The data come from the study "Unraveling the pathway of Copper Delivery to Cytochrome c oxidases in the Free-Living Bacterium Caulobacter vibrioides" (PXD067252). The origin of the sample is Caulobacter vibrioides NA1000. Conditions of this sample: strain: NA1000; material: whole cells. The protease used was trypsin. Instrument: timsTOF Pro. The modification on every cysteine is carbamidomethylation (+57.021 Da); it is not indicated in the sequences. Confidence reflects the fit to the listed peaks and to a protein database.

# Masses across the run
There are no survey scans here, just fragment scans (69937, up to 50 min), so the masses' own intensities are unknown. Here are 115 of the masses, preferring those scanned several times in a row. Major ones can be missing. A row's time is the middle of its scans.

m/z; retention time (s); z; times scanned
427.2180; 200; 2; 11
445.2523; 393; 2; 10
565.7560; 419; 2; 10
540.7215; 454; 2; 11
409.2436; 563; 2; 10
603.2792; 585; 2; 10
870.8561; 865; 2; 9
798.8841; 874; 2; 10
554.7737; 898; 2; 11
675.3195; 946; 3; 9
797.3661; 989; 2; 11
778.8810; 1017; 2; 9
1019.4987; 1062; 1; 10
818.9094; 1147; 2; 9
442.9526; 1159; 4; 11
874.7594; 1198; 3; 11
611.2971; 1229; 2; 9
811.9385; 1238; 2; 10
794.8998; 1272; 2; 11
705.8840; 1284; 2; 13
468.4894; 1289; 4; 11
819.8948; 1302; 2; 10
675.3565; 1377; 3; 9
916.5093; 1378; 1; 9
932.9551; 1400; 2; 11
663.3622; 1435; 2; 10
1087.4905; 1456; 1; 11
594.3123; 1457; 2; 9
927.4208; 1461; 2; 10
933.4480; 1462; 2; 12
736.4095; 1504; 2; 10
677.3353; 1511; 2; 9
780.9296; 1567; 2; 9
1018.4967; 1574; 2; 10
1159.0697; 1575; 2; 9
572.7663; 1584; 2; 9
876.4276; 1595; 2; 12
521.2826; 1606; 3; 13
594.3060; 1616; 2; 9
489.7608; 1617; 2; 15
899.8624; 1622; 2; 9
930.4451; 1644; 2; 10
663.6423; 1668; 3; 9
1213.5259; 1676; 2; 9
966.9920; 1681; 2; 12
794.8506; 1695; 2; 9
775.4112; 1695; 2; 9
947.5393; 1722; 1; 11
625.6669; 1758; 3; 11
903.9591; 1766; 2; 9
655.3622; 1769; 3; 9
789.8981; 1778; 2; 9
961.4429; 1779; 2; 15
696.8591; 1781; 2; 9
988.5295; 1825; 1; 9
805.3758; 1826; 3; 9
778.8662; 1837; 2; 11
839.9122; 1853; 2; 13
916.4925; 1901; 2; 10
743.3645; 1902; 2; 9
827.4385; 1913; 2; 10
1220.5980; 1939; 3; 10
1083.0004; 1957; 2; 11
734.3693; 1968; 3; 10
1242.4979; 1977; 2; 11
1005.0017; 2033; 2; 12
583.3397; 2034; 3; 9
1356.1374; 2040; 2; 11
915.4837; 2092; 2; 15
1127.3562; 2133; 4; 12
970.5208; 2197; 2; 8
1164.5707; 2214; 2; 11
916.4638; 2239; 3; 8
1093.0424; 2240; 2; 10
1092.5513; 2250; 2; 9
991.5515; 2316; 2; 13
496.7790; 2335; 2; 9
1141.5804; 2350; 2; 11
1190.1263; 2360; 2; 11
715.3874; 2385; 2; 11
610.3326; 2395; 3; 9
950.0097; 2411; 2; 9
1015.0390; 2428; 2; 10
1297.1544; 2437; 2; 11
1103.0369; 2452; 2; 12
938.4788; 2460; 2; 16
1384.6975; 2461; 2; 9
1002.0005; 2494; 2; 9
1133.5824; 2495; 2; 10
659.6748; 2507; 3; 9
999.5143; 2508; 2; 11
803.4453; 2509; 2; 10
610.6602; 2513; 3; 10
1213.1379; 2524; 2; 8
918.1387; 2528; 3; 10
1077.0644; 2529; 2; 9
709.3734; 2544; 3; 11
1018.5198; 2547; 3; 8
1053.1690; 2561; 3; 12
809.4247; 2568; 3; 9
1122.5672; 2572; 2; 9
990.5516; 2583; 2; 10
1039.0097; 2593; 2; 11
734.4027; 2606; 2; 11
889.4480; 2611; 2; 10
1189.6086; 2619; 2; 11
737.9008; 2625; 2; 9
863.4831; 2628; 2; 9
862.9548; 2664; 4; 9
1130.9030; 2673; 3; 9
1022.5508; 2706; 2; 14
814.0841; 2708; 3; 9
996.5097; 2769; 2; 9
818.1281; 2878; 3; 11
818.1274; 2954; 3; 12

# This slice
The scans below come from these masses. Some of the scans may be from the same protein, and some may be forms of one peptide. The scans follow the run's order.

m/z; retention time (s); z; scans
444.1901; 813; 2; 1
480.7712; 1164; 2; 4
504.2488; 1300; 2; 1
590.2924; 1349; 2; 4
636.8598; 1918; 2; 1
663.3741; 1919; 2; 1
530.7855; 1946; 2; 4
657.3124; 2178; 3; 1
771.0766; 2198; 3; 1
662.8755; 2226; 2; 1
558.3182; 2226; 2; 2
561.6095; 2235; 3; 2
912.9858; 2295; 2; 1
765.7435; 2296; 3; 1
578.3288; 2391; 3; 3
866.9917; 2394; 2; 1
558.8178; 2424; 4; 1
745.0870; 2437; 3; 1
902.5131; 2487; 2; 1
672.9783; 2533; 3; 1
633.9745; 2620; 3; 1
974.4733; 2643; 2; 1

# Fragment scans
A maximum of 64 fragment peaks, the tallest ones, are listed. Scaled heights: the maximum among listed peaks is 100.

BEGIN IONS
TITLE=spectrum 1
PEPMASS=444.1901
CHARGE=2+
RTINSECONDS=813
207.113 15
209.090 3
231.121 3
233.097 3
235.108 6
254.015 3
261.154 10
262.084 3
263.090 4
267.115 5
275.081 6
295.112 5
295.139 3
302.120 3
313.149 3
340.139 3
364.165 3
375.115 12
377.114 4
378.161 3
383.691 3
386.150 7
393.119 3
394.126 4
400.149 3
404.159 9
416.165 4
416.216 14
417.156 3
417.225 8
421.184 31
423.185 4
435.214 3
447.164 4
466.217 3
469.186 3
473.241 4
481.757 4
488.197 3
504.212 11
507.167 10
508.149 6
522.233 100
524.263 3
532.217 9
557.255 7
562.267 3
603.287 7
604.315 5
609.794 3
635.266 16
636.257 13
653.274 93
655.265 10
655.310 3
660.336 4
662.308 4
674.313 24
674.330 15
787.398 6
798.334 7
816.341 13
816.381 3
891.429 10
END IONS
Best candidate: AYMTCNK
Probability: 0.99
Source protein: Serine hydroxymethyltransferase (glyA, Q9A8J6)
Ion assignments: 207.113 a2; 233.097 int. MT; 235.108 b2; 261.154 y2; 262.084 int. TC; 267.115 int. YM-CO; 275.081 int. CN; 295.112 int. YM; 404.159 y3-NH3; 421.184 y3; 507.167 int. MTCN; 522.233 y4; 635.266 y5-H2O; 636.257 y5-NH3; 653.274 y5; 798.334 y6-H2O; 816.341 y6

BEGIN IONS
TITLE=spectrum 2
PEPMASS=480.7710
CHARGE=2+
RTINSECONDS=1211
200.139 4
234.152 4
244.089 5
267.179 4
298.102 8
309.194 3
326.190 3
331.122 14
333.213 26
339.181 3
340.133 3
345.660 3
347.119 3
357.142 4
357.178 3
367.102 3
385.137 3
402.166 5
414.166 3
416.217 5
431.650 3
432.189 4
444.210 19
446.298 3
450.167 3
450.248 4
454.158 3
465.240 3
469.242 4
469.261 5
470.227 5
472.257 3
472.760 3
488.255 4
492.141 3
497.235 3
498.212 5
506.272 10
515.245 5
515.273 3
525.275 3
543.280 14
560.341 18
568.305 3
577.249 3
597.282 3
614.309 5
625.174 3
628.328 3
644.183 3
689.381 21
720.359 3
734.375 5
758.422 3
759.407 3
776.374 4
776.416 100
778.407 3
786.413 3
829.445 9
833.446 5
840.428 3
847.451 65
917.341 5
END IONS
Best candidate: IASENIVSK
Probability: 0.99
Source protein: Serine hydroxymethyltransferase (glyA, Q9A8J6)
Ion assignments: 331.122 int. SEN; 333.213 y3; 357.178 int. ENI; 444.210 int. SENI; 446.298 y4; 472.257 prec-NH3 2+; 472.760 prec-NH3 2+ M+1; 497.235 b5-H2O; 515.245 b5; 560.341 y5; 628.328 b6; 689.381 y6; 776.416 y7; 829.445 y8-H2O; 847.451 y8

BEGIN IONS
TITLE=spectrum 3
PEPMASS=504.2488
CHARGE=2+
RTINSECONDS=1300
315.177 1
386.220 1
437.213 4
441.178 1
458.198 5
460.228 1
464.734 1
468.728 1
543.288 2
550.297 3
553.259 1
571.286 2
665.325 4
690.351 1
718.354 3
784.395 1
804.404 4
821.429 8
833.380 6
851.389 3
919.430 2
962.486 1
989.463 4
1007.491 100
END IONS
Best candidate: ADRDIFDR
Probability: 0.99
Source protein: Serine hydroxymethyltransferase (glyA, Q9A8J6)
Ion assignments: 315.177 a3; 437.213 y3; 441.178 b4-NH3; 458.198 b4; 468.728 y7 2+; 543.288 a5; 550.297 y4; 571.286 b5; 665.325 y5; 718.354 b6; 804.404 y6-NH3; 821.429 y6; 833.380 b7; 919.430 y7-NH3; 1007.491 prec

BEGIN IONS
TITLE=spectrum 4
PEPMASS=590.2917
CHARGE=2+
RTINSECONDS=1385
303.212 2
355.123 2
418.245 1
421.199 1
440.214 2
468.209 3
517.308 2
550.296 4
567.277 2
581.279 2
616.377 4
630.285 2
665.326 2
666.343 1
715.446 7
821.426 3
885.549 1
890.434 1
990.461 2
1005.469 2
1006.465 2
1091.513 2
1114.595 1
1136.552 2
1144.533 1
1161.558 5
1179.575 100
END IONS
Compared with scan 3, the neutral mass is about 172.09 Da heavier. The peaks in common include scan 3's y4, y5 and y6. Shifted by that mass: scan 3's b4 to 630.285 (b6 here), b6 to 890.434 (b8 here), b7 to 1005.469 (b9 here).
Best candidate: ATADRDIFDR
Probability: 0.90
Source protein: Serine hydroxymethyltransferase (glyA, Q9A8J6)
Ion assignments: 550.296 y4; 581.279 prec-H2O 2+; 630.285 b6; 665.326 y5; 821.426 y6; 890.434 b8; 990.461 y8-NH3; 1005.469 b9; 1006.465 b9 M+1; 1091.513 y9-NH3; 1179.575 prec

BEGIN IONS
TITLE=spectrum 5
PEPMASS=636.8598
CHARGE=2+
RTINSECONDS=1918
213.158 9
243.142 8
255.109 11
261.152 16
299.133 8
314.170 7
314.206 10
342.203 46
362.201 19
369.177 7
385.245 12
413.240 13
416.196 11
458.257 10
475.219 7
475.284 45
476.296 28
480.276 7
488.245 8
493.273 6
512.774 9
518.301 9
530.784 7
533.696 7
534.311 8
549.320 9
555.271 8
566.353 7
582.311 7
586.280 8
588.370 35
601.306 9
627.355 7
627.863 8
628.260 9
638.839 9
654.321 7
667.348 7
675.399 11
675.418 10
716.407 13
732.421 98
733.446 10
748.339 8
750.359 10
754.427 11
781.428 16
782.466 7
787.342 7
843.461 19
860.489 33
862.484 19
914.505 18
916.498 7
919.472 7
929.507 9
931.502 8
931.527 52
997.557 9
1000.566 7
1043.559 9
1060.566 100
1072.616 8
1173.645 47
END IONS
Best candidate: VLEAQGSILTNK
Probability: 0.99
Source protein: Serine hydroxymethyltransferase (glyA, Q9A8J6)
Ion assignments: 213.158 b2; 243.142 y2-H2O; 261.152 y2; 314.170 int. LEA; 314.206 a3; 342.203 b3; 362.201 y3; 385.245 a4; 413.240 b4; 458.257 y4-NH3; 475.284 y4; 530.784 y10 2+; 588.370 y5; 627.863 prec-H2O 2+; 667.348 b7-H2O; 675.399 y6; 732.421 y7; 843.461 y8-NH3; 860.489 y8; 914.505 y9-NH3; 931.527 y9; 1060.566 y10; 1173.645 y11

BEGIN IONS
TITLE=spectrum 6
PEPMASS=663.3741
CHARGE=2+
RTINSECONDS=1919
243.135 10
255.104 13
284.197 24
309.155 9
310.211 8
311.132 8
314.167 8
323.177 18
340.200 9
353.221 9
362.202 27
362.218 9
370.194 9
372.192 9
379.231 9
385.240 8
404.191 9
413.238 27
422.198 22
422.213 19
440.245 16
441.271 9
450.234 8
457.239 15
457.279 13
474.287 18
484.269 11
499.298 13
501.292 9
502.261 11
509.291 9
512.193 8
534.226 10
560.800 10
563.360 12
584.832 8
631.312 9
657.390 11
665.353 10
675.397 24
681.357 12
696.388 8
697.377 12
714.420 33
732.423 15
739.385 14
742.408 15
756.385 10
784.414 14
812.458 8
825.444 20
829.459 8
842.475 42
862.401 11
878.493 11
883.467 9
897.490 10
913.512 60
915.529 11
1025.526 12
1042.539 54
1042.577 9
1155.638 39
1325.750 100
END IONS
Best candidate: not identified

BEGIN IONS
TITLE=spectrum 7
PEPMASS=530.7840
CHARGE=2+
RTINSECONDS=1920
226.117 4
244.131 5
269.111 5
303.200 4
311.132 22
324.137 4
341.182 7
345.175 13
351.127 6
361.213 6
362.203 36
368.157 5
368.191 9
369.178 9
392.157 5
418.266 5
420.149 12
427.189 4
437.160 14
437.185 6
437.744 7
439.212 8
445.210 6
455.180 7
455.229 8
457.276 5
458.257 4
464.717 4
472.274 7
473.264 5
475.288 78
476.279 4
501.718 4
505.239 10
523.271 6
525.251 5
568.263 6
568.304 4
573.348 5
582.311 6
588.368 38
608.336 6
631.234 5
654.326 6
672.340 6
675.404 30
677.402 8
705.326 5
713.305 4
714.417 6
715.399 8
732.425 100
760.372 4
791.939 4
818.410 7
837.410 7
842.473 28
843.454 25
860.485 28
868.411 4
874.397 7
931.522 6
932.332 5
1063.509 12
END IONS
Compared with scan 5, this peptide measures about 212.15 Da lighter. Recurring here: that scan's y3, y4, y5, y6, y7, y8 and y9.
Best candidate: EAQGSILTNK
Probability: 0.99
Source protein: Serine hydroxymethyltransferase (glyA, Q9A8J6)
Ion assignments: 244.131 y2-NH3; 311.132 b3-H2O; 345.175 y3-NH3; 362.203 y3; 368.157 b4-H2O; 457.276 y4-H2O; 458.257 y4-NH3; 475.288 y4; 588.368 y5; 675.404 y6; 714.417 y7-H2O; 715.399 y7-NH3; 732.425 y7; 842.473 y8-H2O; 843.454 y8-NH3; 860.485 y8; 931.522 y9

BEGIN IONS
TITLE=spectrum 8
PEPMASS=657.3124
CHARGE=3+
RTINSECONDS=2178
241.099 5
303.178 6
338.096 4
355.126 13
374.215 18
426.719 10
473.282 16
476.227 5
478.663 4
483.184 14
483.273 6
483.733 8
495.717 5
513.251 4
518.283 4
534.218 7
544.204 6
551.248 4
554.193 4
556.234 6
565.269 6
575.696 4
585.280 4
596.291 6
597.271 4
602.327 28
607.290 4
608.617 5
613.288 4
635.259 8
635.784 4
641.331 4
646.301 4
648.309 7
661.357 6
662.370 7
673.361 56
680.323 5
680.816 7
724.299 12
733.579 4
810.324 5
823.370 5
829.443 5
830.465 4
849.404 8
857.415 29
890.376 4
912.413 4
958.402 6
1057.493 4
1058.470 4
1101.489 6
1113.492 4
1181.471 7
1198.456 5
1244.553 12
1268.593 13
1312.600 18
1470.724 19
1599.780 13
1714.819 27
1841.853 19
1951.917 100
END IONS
Best candidate: QQDQLIDYDGVAEVAQR, carrying a sodium ion in place of a proton (+21.982 Da) at an undetermined site
Probability: 0.90
Source protein: Serine hydroxymethyltransferase (glyA, Q9A8J6)
Ion assignments: 303.178 y2; 355.126 b3-NH3; 374.215 y3; 473.282 y4; 483.184 b4-NH3; 483.733 y9 2+; 565.269 y10 2+; 602.327 y5; 613.288 b5; 673.361 y6; 829.443 y8; 857.415 y15 2+; 1181.471 b10-NH3; 1244.553 y11; 1470.724 y13; 1841.853 y16

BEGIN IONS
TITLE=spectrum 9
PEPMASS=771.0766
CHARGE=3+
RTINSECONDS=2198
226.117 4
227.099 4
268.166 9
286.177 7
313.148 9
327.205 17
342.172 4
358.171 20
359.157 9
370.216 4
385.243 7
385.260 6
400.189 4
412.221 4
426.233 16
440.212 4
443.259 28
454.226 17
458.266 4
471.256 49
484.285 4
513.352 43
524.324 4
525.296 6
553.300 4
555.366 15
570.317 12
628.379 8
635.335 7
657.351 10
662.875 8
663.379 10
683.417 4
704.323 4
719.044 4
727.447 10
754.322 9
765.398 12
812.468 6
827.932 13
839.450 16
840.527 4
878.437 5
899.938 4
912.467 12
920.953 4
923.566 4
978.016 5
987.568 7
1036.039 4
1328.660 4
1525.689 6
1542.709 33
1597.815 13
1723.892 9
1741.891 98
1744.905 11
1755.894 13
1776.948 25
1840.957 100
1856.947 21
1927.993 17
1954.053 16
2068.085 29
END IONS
Best candidate: SGVNIVSGGTDSHLM(+15.99)LVDLRPK
Probability: 0.99
Source protein: Serine hydroxymethyltransferase (glyA, Q9A8J6)
Ion assignments: 226.117 b3-H2O; 327.205 int. VNI; 358.171 b4; 443.259 a5; 454.226 b5-NH3; 471.256 b5; 484.285 int. VDLR; 513.352 y4; 553.300 b6-NH3; 570.317 b6; 628.379 y5; 657.351 b7; 662.875 y11 2+; 663.379 y11 2+ M+1; 727.447 y6; 765.398 prec-NH3 3+; 827.932 y15 2+; 840.527 y7; 899.938 b18 2+; 912.467 y17-NH3 2+; 923.566 y8-CH4SO; 987.568 y8; 1723.892 y16-H2O; 1741.891 y16; 1840.957 y17; 1954.053 y18
Likely co-fragmented peptide: VSVVATGMDGASIAQIEPKPVSR, 3+, precursor 771.42. Ions: 286.177 b3; 385.243 b4; 683.417 y6; 812.468 y7; 1856.947 y18; 1927.993 y19

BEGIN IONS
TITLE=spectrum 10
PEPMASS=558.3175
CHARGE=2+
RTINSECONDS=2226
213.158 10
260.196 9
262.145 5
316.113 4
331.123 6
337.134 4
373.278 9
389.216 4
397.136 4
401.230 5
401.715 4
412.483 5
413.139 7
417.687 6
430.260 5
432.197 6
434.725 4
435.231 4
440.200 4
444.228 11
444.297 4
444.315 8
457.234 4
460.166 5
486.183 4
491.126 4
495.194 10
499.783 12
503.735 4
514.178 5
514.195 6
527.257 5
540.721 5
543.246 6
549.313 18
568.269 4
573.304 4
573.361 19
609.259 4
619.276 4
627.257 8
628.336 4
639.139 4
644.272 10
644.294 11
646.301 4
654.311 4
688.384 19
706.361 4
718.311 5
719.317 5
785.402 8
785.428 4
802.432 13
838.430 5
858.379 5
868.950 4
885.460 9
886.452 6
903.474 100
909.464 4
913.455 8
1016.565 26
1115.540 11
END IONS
Best candidate: VLTNDEAIIK
Probability: 0.99
Source protein: Serine hydroxymethyltransferase (glyA, Q9A8J6)
Ion assignments: 213.158 b2; 260.196 y2; 316.113 int. DEA; 331.123 int. TND; 373.278 y3; 401.715 y7 2+; 444.315 y4; 460.166 int. TNDE; 499.783 y9-H2O 2+; 549.313 prec-H2O 2+; 573.361 y5; 654.311 b6-H2O; 688.384 y6; 785.402 y7-NH3; 802.432 y7; 838.430 b8-H2O; 885.460 y8-H2O; 886.452 y8-NH3; 903.474 y8; 1016.565 y9

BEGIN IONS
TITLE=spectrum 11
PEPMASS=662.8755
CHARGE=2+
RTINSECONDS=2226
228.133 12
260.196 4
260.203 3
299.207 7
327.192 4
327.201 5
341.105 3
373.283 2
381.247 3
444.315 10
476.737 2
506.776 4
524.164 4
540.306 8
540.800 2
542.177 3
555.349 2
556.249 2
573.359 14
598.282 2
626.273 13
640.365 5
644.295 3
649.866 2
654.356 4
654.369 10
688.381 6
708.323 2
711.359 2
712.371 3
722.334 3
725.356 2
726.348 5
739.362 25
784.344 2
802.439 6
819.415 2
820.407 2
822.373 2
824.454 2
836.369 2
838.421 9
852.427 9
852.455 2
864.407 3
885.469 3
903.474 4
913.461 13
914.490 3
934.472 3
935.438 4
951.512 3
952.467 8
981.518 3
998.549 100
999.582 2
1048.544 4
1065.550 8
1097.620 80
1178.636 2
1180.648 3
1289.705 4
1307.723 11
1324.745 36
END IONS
Best candidate: GGLVLT(-18.01)NDEAIIK
Probability: 0.35
Source protein: Serine hydroxymethyltransferase (glyA, Q9A8J6), if the peptide is right
Ion assignments: 228.133 b3; 260.196 y2; 299.207 a4; 327.201 b4; 373.283 y3; 444.315 y4; 540.306 y10-H2O 2+; 540.800 y10-NH3 2+; 555.349 y5-H2O; 573.359 y5; 654.369 prec-NH3 2+; 688.381 y6; 802.439 y7; 864.407 b9-NH3; 885.469 y8; 934.472 b10-H2O; 935.438 b10-NH3; 952.467 b10; 981.518 y9-NH3; 998.549 y9; 1048.544 b11-NH3; 1065.550 b11; 1097.620 y10; 1178.636 b12; 1324.745 prec

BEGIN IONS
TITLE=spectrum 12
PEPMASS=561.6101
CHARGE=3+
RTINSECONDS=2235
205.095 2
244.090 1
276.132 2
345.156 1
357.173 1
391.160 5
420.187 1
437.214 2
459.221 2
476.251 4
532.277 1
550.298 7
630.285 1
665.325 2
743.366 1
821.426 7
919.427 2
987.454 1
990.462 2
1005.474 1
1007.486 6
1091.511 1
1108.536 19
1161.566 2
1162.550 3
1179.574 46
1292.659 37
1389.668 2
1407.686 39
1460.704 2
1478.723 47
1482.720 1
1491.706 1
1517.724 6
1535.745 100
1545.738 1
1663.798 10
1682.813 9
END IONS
Relative to scan 4, this peptide measures about 503.24 Da heavier. Shared peaks include scan 4's y4, y5 and y6.
Best candidate: FGADLATADRDIFDR
Probability: 0.99
Source protein: Serine hydroxymethyltransferase (glyA, Q9A8J6)
Ion assignments: 205.095 b2; 276.132 b3; 391.160 b4; 420.187 y3-NH3; 437.214 y3; 550.298 y4; 665.325 y5; 821.426 y6; 919.427 y7-NH3; 990.462 y8-NH3; 1007.486 y8; 1091.511 y9-NH3; 1108.536 y9; 1161.566 y10-H2O; 1162.550 y10-NH3; 1179.574 y10; 1292.659 y11; 1389.668 y12-H2O; 1407.686 y12; 1460.704 y13-H2O; 1478.723 y13; 1517.724 y14-H2O; 1535.745 y14; 1682.813 prec

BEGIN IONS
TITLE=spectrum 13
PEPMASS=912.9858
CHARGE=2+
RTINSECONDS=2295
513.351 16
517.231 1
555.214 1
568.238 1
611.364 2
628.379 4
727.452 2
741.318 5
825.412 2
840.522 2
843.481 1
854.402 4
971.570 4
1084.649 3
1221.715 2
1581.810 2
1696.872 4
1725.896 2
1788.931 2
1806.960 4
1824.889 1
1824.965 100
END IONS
Compared with scan 9, the neutral mass is about 486.25 Da lighter. The peaks in common include scan 9's y4, y5 and y6.
Best candidate: VSGGTDSHLMLVDLRPK
Probability: 0.99
Source protein: Serine hydroxymethyltransferase (glyA, Q9A8J6)
Ion assignments: 513.351 y4; 517.231 b6; 611.364 y10 2+; 628.379 y5; 727.452 y6; 741.318 b8; 854.402 b9; 971.570 y8; 1084.649 y9; 1221.715 y10; 1581.810 b15; 1725.896 y16; 1824.965 prec

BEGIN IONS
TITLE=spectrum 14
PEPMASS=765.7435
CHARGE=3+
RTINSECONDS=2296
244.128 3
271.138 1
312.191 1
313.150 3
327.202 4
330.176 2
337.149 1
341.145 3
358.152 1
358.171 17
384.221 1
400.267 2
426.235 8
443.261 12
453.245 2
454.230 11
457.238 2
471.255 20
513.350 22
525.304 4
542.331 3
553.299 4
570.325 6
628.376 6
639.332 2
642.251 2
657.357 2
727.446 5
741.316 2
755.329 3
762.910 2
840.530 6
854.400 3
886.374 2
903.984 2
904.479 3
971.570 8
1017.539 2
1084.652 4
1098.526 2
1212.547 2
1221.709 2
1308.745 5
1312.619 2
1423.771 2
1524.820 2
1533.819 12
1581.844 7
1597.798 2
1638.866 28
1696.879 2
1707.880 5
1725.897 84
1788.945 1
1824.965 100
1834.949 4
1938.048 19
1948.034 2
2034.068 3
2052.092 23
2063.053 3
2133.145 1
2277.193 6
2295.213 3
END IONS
Relative to scan 9, this peptide measures about 16.00 Da lighter. Recurring here: scan 9's b4, b5, b6, b7, y4, y5, y6 and y7. Moved by the same mass: that scan's y8 to 971.570, y16 to 1725.897, y17 to 1824.965, y18 to 1938.048.
Best candidate: SGVNIVSGGTDSHLMLVDLRPK
Probability: 0.99
Source protein: Serine hydroxymethyltransferase (glyA, Q9A8J6)
Ion assignments: 244.128 b3; 271.138 int. GVN; 327.202 int. VNI; 330.176 a4; 341.145 b4-NH3; 358.171 b4; 400.267 y3; 443.261 a5; 453.245 b5-H2O; 454.230 b5-NH3; 471.255 b5; 513.350 y4; 542.331 a6; 553.299 b6-NH3; 570.325 b6; 628.376 y5; 657.357 b7; 727.446 y6; 762.910 y13 2+; 840.530 y7; 903.984 y17-H2O 2+; 904.479 y17-NH3 2+; 971.570 y8; 1084.652 y9; 1221.709 y10; 1308.745 y11; 1423.771 y12; 1524.820 y13; 1581.844 y14; 1638.866 y15; 1707.880 y16-H2O; 1725.897 y16; 1824.965 y17; 1938.048 y18; 2133.145 y20-H2O; 2295.213 prec

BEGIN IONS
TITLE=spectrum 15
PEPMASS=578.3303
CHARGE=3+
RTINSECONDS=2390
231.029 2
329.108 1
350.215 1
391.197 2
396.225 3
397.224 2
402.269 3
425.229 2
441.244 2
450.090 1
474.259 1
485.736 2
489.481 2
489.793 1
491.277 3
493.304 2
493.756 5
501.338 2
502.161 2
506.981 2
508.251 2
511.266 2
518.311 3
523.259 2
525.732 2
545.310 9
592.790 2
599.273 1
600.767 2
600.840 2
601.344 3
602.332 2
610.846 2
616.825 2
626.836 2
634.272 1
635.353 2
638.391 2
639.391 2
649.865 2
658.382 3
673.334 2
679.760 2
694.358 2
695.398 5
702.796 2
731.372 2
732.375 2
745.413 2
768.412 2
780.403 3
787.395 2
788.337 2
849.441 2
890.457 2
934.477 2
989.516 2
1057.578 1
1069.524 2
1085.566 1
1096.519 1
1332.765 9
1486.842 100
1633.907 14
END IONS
Best candidate: VFPGLQGGPLEHVIAAK
Probability: 0.75
Source protein: Serine hydroxymethyltransferase (glyA, Q9A8J6), if the peptide is right
Ion assignments: 396.225 int. PGLQ; 402.269 y4; 501.338 y5; 545.310 y16 3+; 601.344 y12-H2O 2+; 616.825 b12 2+; 638.391 y6; 695.398 y14 2+; 1332.765 y13; 1486.842 y15; 1633.907 y16

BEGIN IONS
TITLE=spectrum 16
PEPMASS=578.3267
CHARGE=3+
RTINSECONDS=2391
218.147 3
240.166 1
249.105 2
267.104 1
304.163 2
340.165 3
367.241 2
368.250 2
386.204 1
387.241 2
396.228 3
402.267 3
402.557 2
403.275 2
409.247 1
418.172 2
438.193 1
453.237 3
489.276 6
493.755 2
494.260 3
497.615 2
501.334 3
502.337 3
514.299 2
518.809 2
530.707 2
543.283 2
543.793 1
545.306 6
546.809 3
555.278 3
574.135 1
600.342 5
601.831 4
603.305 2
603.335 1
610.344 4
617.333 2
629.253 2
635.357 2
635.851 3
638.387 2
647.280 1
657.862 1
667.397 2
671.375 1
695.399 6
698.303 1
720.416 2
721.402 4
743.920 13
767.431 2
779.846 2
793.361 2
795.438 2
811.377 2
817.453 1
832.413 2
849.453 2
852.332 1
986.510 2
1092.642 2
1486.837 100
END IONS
Best candidate: VFPGLQGGPLEHVIAAK
Probability: 0.99
Source protein: Serine hydroxymethyltransferase (glyA, Q9A8J6)
Ion assignments: 218.147 y2; 402.267 y4; 501.334 y5; 514.299 b5; 545.306 y16 3+; 601.831 y12-NH3 2+; 610.344 y12 2+; 638.387 y6; 695.399 y14 2+; 743.920 y15 2+; 767.431 y7; 817.453 y16 2+; 1486.837 y15

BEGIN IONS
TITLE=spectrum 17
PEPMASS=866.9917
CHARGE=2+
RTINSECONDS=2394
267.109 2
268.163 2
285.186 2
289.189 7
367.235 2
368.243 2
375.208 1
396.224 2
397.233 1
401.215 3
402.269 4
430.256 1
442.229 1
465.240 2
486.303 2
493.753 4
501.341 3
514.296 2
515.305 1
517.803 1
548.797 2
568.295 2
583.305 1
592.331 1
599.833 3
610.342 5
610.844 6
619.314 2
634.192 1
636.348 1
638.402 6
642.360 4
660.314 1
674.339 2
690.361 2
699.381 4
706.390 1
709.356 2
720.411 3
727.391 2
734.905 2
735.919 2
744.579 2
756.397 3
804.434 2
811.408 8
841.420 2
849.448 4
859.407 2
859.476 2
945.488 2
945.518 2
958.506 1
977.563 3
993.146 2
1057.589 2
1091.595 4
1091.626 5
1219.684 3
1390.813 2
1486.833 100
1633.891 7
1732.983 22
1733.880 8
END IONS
The same neutral mass as scan 16, in a different charge state and at about the same time. Shared peaks include scan 16's b5, y4, y5, y6, y12 2+ and y15.
Best candidate: VFPGLQGGPLEHVIAAK
Probability: 0.99
Source protein: Serine hydroxymethyltransferase (glyA, Q9A8J6)
Ion assignments: 267.109 int. EH; 268.163 int. PGL; 289.189 y3; 396.224 int. PGLQ; 401.215 b4; 402.269 y4; 486.303 a5; 501.341 y5; 514.296 b5; 517.803 y10 2+; 610.342 y12 2+; 610.844 y12 2+ M+1; 638.402 y6; 642.360 b6; 699.381 b7; 734.905 y15-H2O 2+; 756.397 b8; 977.563 y9; 1091.626 y11; 1219.684 y12; 1486.833 y15; 1633.891 y16; 1732.983 prec

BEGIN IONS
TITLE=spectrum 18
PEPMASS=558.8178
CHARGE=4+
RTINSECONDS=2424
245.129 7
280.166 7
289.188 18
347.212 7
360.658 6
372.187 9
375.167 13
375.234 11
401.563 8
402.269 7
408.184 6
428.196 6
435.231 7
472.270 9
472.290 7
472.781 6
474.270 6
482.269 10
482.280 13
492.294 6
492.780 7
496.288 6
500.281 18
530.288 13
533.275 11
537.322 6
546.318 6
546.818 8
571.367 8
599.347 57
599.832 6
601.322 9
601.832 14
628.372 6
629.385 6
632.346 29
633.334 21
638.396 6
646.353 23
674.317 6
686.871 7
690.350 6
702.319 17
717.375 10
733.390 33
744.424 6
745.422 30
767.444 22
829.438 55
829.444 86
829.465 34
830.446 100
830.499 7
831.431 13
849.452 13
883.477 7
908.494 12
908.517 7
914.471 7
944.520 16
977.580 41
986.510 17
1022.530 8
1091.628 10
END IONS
Against scan 17, this peptide measures about 499.27 Da heavier. Shared peaks include scan 17's y3, y4, y6, y9 and y11.
Best candidate: KVNSAVFPGLQGGPLEHVIAAK
Probability: 0.90
Source protein: Serine hydroxymethyltransferase (glyA, Q9A8J6)
Ion assignments: 289.188 y3; 372.187 int. VNSA; 402.269 y4; 472.290 a5; 482.269 b5-H2O; 496.288 y15 3+; 500.281 b5; 546.318 y11 2+; 546.818 y11 2+ M+1; 599.347 b6; 599.832 b12 2+; 601.832 y12-NH3 2+; 638.396 y6; 686.871 y14-NH3 2+; 767.444 y7; 883.477 b9-NH3; 977.580 y9; 1091.628 y11

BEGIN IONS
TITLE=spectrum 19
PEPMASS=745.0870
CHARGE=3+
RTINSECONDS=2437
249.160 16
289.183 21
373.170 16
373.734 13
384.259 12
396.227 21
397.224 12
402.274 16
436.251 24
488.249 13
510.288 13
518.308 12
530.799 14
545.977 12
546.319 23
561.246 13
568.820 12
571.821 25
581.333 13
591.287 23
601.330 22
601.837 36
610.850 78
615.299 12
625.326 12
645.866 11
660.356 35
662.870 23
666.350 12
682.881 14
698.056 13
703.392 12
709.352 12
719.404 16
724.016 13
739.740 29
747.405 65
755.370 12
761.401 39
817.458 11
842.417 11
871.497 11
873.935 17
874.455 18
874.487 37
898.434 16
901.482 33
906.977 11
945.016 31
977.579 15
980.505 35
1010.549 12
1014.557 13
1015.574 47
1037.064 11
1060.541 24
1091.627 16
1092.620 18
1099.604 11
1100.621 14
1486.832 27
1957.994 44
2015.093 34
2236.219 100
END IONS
Relative to scan 18, the neutral mass is about 1.00 Da heavier. Recurring here: that scan's y3, y4, y9, y11 and y11 2+.
Best candidate: KVN(+0.98)SAVFPGLQGGPLEHVIAAK
Probability: 0.70
Source protein: Serine hydroxymethyltransferase (glyA, Q9A8J6), if the peptide is right
Ion assignments: 289.183 y3; 373.170 int. VN(+0.98)SA; 384.259 y4-H2O; 396.227 int. PGLQ; 402.274 y4; 546.319 y11 2+; 571.821 b11 2+; 601.330 y12-H2O 2+; 601.837 y12-NH3 2+; 747.405 b7; 817.458 y16 2+; 901.482 b9; 977.579 y9; 1014.557 b10; 1091.627 y11; 1486.832 y15

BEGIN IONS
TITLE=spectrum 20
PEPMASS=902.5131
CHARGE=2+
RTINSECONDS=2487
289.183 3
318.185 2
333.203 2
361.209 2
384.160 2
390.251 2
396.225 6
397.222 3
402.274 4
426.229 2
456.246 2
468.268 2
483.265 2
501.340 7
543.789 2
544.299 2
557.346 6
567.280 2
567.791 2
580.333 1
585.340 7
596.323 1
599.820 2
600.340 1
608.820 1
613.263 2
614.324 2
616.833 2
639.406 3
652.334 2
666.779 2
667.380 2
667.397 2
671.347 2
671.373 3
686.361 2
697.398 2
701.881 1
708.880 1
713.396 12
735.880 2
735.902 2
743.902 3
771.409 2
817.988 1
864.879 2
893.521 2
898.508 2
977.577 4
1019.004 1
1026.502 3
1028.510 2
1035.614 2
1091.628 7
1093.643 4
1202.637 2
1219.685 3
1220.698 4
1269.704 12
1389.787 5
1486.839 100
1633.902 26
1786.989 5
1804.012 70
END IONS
Against scan 17, the neutral mass is about 71.04 Da heavier. Shared peaks include that scan's y3, y4, y5, y9, y11, y12, y15 and y16. Moved by the same mass: that scan's b5 to 585.340 (b6 here), b6 to 713.396 (b7 here).
Best candidate: AVFPGLQGGPLEHVIAAK
Probability: 0.99
Source protein: Serine hydroxymethyltransferase (glyA, Q9A8J6)
Ion assignments: 289.183 y3; 318.185 b3; 396.225 int. PGLQ; 397.222 b4-H2O; 402.274 y4; 501.340 y5; 557.346 a6; 585.340 b6; 652.334 b13 2+; 701.881 b14 2+; 713.396 b7; 893.521 prec-H2O 2+; 977.577 y9; 1091.628 y11; 1202.637 y12-NH3; 1219.685 y12; 1220.698 y12 M+1; 1389.787 y14; 1486.839 y15; 1633.902 y16; 1804.012 prec

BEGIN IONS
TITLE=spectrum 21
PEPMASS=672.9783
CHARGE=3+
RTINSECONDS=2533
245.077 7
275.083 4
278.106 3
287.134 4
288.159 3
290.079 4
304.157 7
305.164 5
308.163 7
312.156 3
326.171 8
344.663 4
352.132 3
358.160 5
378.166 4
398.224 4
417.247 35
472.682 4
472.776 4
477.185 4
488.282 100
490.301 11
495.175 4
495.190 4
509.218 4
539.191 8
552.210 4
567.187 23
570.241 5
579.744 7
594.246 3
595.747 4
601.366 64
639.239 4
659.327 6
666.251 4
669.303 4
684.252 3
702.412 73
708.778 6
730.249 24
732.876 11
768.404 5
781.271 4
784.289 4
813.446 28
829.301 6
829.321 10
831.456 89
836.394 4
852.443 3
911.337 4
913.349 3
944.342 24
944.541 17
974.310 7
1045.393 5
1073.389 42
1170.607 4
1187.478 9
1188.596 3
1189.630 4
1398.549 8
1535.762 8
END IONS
Best candidate: YGGCEYVDEIETIAIER
Probability: 0.99
Source protein: Serine hydroxymethyltransferase (glyA, Q9A8J6)
Ion assignments: 245.077 int. DE; 275.083 int. GGC; 287.134 y2-NH3; 290.079 int. CE; 304.157 y2; 358.160 int. DEI; 378.166 int. YVD; 417.247 y3; 472.776 y8 2+; 488.282 y4; 539.191 a5; 552.210 int. CEYV; 567.187 b5; 601.366 y5; 702.412 y6; 730.249 b6; 813.446 y7-H2O; 829.321 b7; 831.456 y7; 944.342 b8; 944.541 y8; 1045.393 a9; 1073.389 b9; 1170.607 y10-H2O; 1188.596 y10; 1398.549 b12-H2O

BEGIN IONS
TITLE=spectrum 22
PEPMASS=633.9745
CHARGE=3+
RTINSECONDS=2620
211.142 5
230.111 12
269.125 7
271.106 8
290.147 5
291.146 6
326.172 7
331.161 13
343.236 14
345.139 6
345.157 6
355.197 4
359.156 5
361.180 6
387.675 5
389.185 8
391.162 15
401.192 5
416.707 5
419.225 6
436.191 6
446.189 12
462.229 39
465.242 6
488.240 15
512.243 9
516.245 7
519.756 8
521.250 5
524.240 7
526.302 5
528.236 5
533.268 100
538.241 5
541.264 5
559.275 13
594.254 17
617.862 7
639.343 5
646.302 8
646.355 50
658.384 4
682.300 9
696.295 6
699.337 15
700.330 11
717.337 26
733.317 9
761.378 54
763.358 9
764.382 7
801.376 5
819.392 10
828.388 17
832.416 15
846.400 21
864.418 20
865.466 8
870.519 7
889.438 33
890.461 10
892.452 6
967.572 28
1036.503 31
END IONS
Best candidate: TQTDLSAFFGADLATADR
Probability: 0.99
Source protein: Serine hydroxymethyltransferase (glyA, Q9A8J6)
Ion assignments: 230.111 b2; 290.147 y2; 331.161 b3; 345.139 int. QTD; 359.156 int. ATAD; 361.180 y3; 391.162 int. FGAD; 416.707 y8 2+; 419.225 int. LSAF; 446.189 b4; 462.229 y4; 516.245 y5-NH3; 533.268 y5; 541.264 b5-H2O; 559.275 b5; 646.302 b6; 646.355 y6; 699.337 b7-H2O; 717.337 b7; 761.378 y7; 832.416 y8; 846.400 b8-H2O; 864.418 b8; 889.438 y9; 1036.503 y10

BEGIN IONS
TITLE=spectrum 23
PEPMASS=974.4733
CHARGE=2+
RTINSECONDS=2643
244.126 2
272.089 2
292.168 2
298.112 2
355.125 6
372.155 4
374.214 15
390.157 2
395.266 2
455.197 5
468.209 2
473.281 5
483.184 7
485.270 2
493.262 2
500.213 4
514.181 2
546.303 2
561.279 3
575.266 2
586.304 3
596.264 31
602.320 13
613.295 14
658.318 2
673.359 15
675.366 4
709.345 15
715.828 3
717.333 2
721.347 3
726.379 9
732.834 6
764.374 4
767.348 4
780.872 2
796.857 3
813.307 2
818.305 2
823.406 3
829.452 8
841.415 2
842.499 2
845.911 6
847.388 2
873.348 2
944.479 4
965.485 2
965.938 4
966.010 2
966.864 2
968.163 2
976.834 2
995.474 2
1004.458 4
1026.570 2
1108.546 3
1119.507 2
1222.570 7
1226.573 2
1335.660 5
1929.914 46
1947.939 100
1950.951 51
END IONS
Compared with scan 8, the neutral mass is about 21.98 Da lighter. The peaks in common include scan 8's b5, y3, y4, y5, y6 and y8. Shifted by that mass: that scan's y11 to 1222.570.
Best candidate: QQDQLIDYDGVAEVAQR
Probability: 0.99
Source protein: Serine hydroxymethyltransferase (glyA, Q9A8J6)
Ion assignments: 355.125 b3-NH3; 372.155 b3; 374.214 y3; 473.281 y4; 483.184 b4-NH3; 500.213 b4; 596.264 b5-NH3; 602.320 y5; 613.295 b5; 673.359 y6; 709.345 b6-NH3; 726.379 b6; 823.406 b7-H2O; 829.452 y8; 841.415 b7; 944.479 y9; 965.485 prec-H2O 2+; 1004.458 b8; 1119.507 b9; 1222.570 y11; 1335.660 y12; 1947.939 prec

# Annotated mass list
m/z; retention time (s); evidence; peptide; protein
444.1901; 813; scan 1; AYMTCNK; glyA
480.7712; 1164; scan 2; IASENIVSK; glyA
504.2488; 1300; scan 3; ADRDIFDR; glyA
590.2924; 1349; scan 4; ATADRDIFDR; glyA
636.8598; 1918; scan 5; VLEAQGSILTNK; glyA
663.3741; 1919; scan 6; unlabelled; -
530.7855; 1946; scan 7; EAQGSILTNK; glyA
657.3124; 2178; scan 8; QQDQLIDYDGVAEVAQR, carrying a sodium ion in place of a proton (+21.982 Da) at an undetermined site; glyA
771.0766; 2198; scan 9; SGVNIVSGGTDSHLM(+15.99)LVDLRPK; glyA
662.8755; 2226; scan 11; GGLVLT(-18.01)NDEAIIK (only a guess); glyA, if the peptide is right
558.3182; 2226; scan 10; VLTNDEAIIK; glyA
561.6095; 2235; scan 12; FGADLATADRDIFDR; glyA
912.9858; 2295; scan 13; VSGGTDSHLMLVDLRPK; glyA
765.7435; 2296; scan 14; SGVNIVSGGTDSHLMLVDLRPK; glyA
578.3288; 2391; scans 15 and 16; VFPGLQGGPLEHVIAAK; glyA
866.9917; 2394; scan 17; VFPGLQGGPLEHVIAAK; glyA
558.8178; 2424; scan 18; KVNSAVFPGLQGGPLEHVIAAK; glyA
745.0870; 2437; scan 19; KVN(+0.98)SAVFPGLQGGPLEHVIAAK (uncertain); glyA, if the peptide is right
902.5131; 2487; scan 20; AVFPGLQGGPLEHVIAAK; glyA
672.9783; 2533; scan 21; YGGCEYVDEIETIAIER; glyA
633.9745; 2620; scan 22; TQTDLSAFFGADLATADR; glyA
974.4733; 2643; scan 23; QQDQLIDYDGVAEVAQR; glyA

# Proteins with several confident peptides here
- Scans 1, 2, 3, 4, 5, 7, 8, 9, 10, 12, 13, 14, 16, 17, 18, 20, 21, 22 and 23: 16 peptides of Serine hydroxymethyltransferase (glyA, Q9A8J6). These scans cover residues 3-25, 40-48, 50-61, 72-88, 156-172, 247-278, 311-332 and 346-352 of its 429 residues. Scans 11, 15 and 19 may belong here too.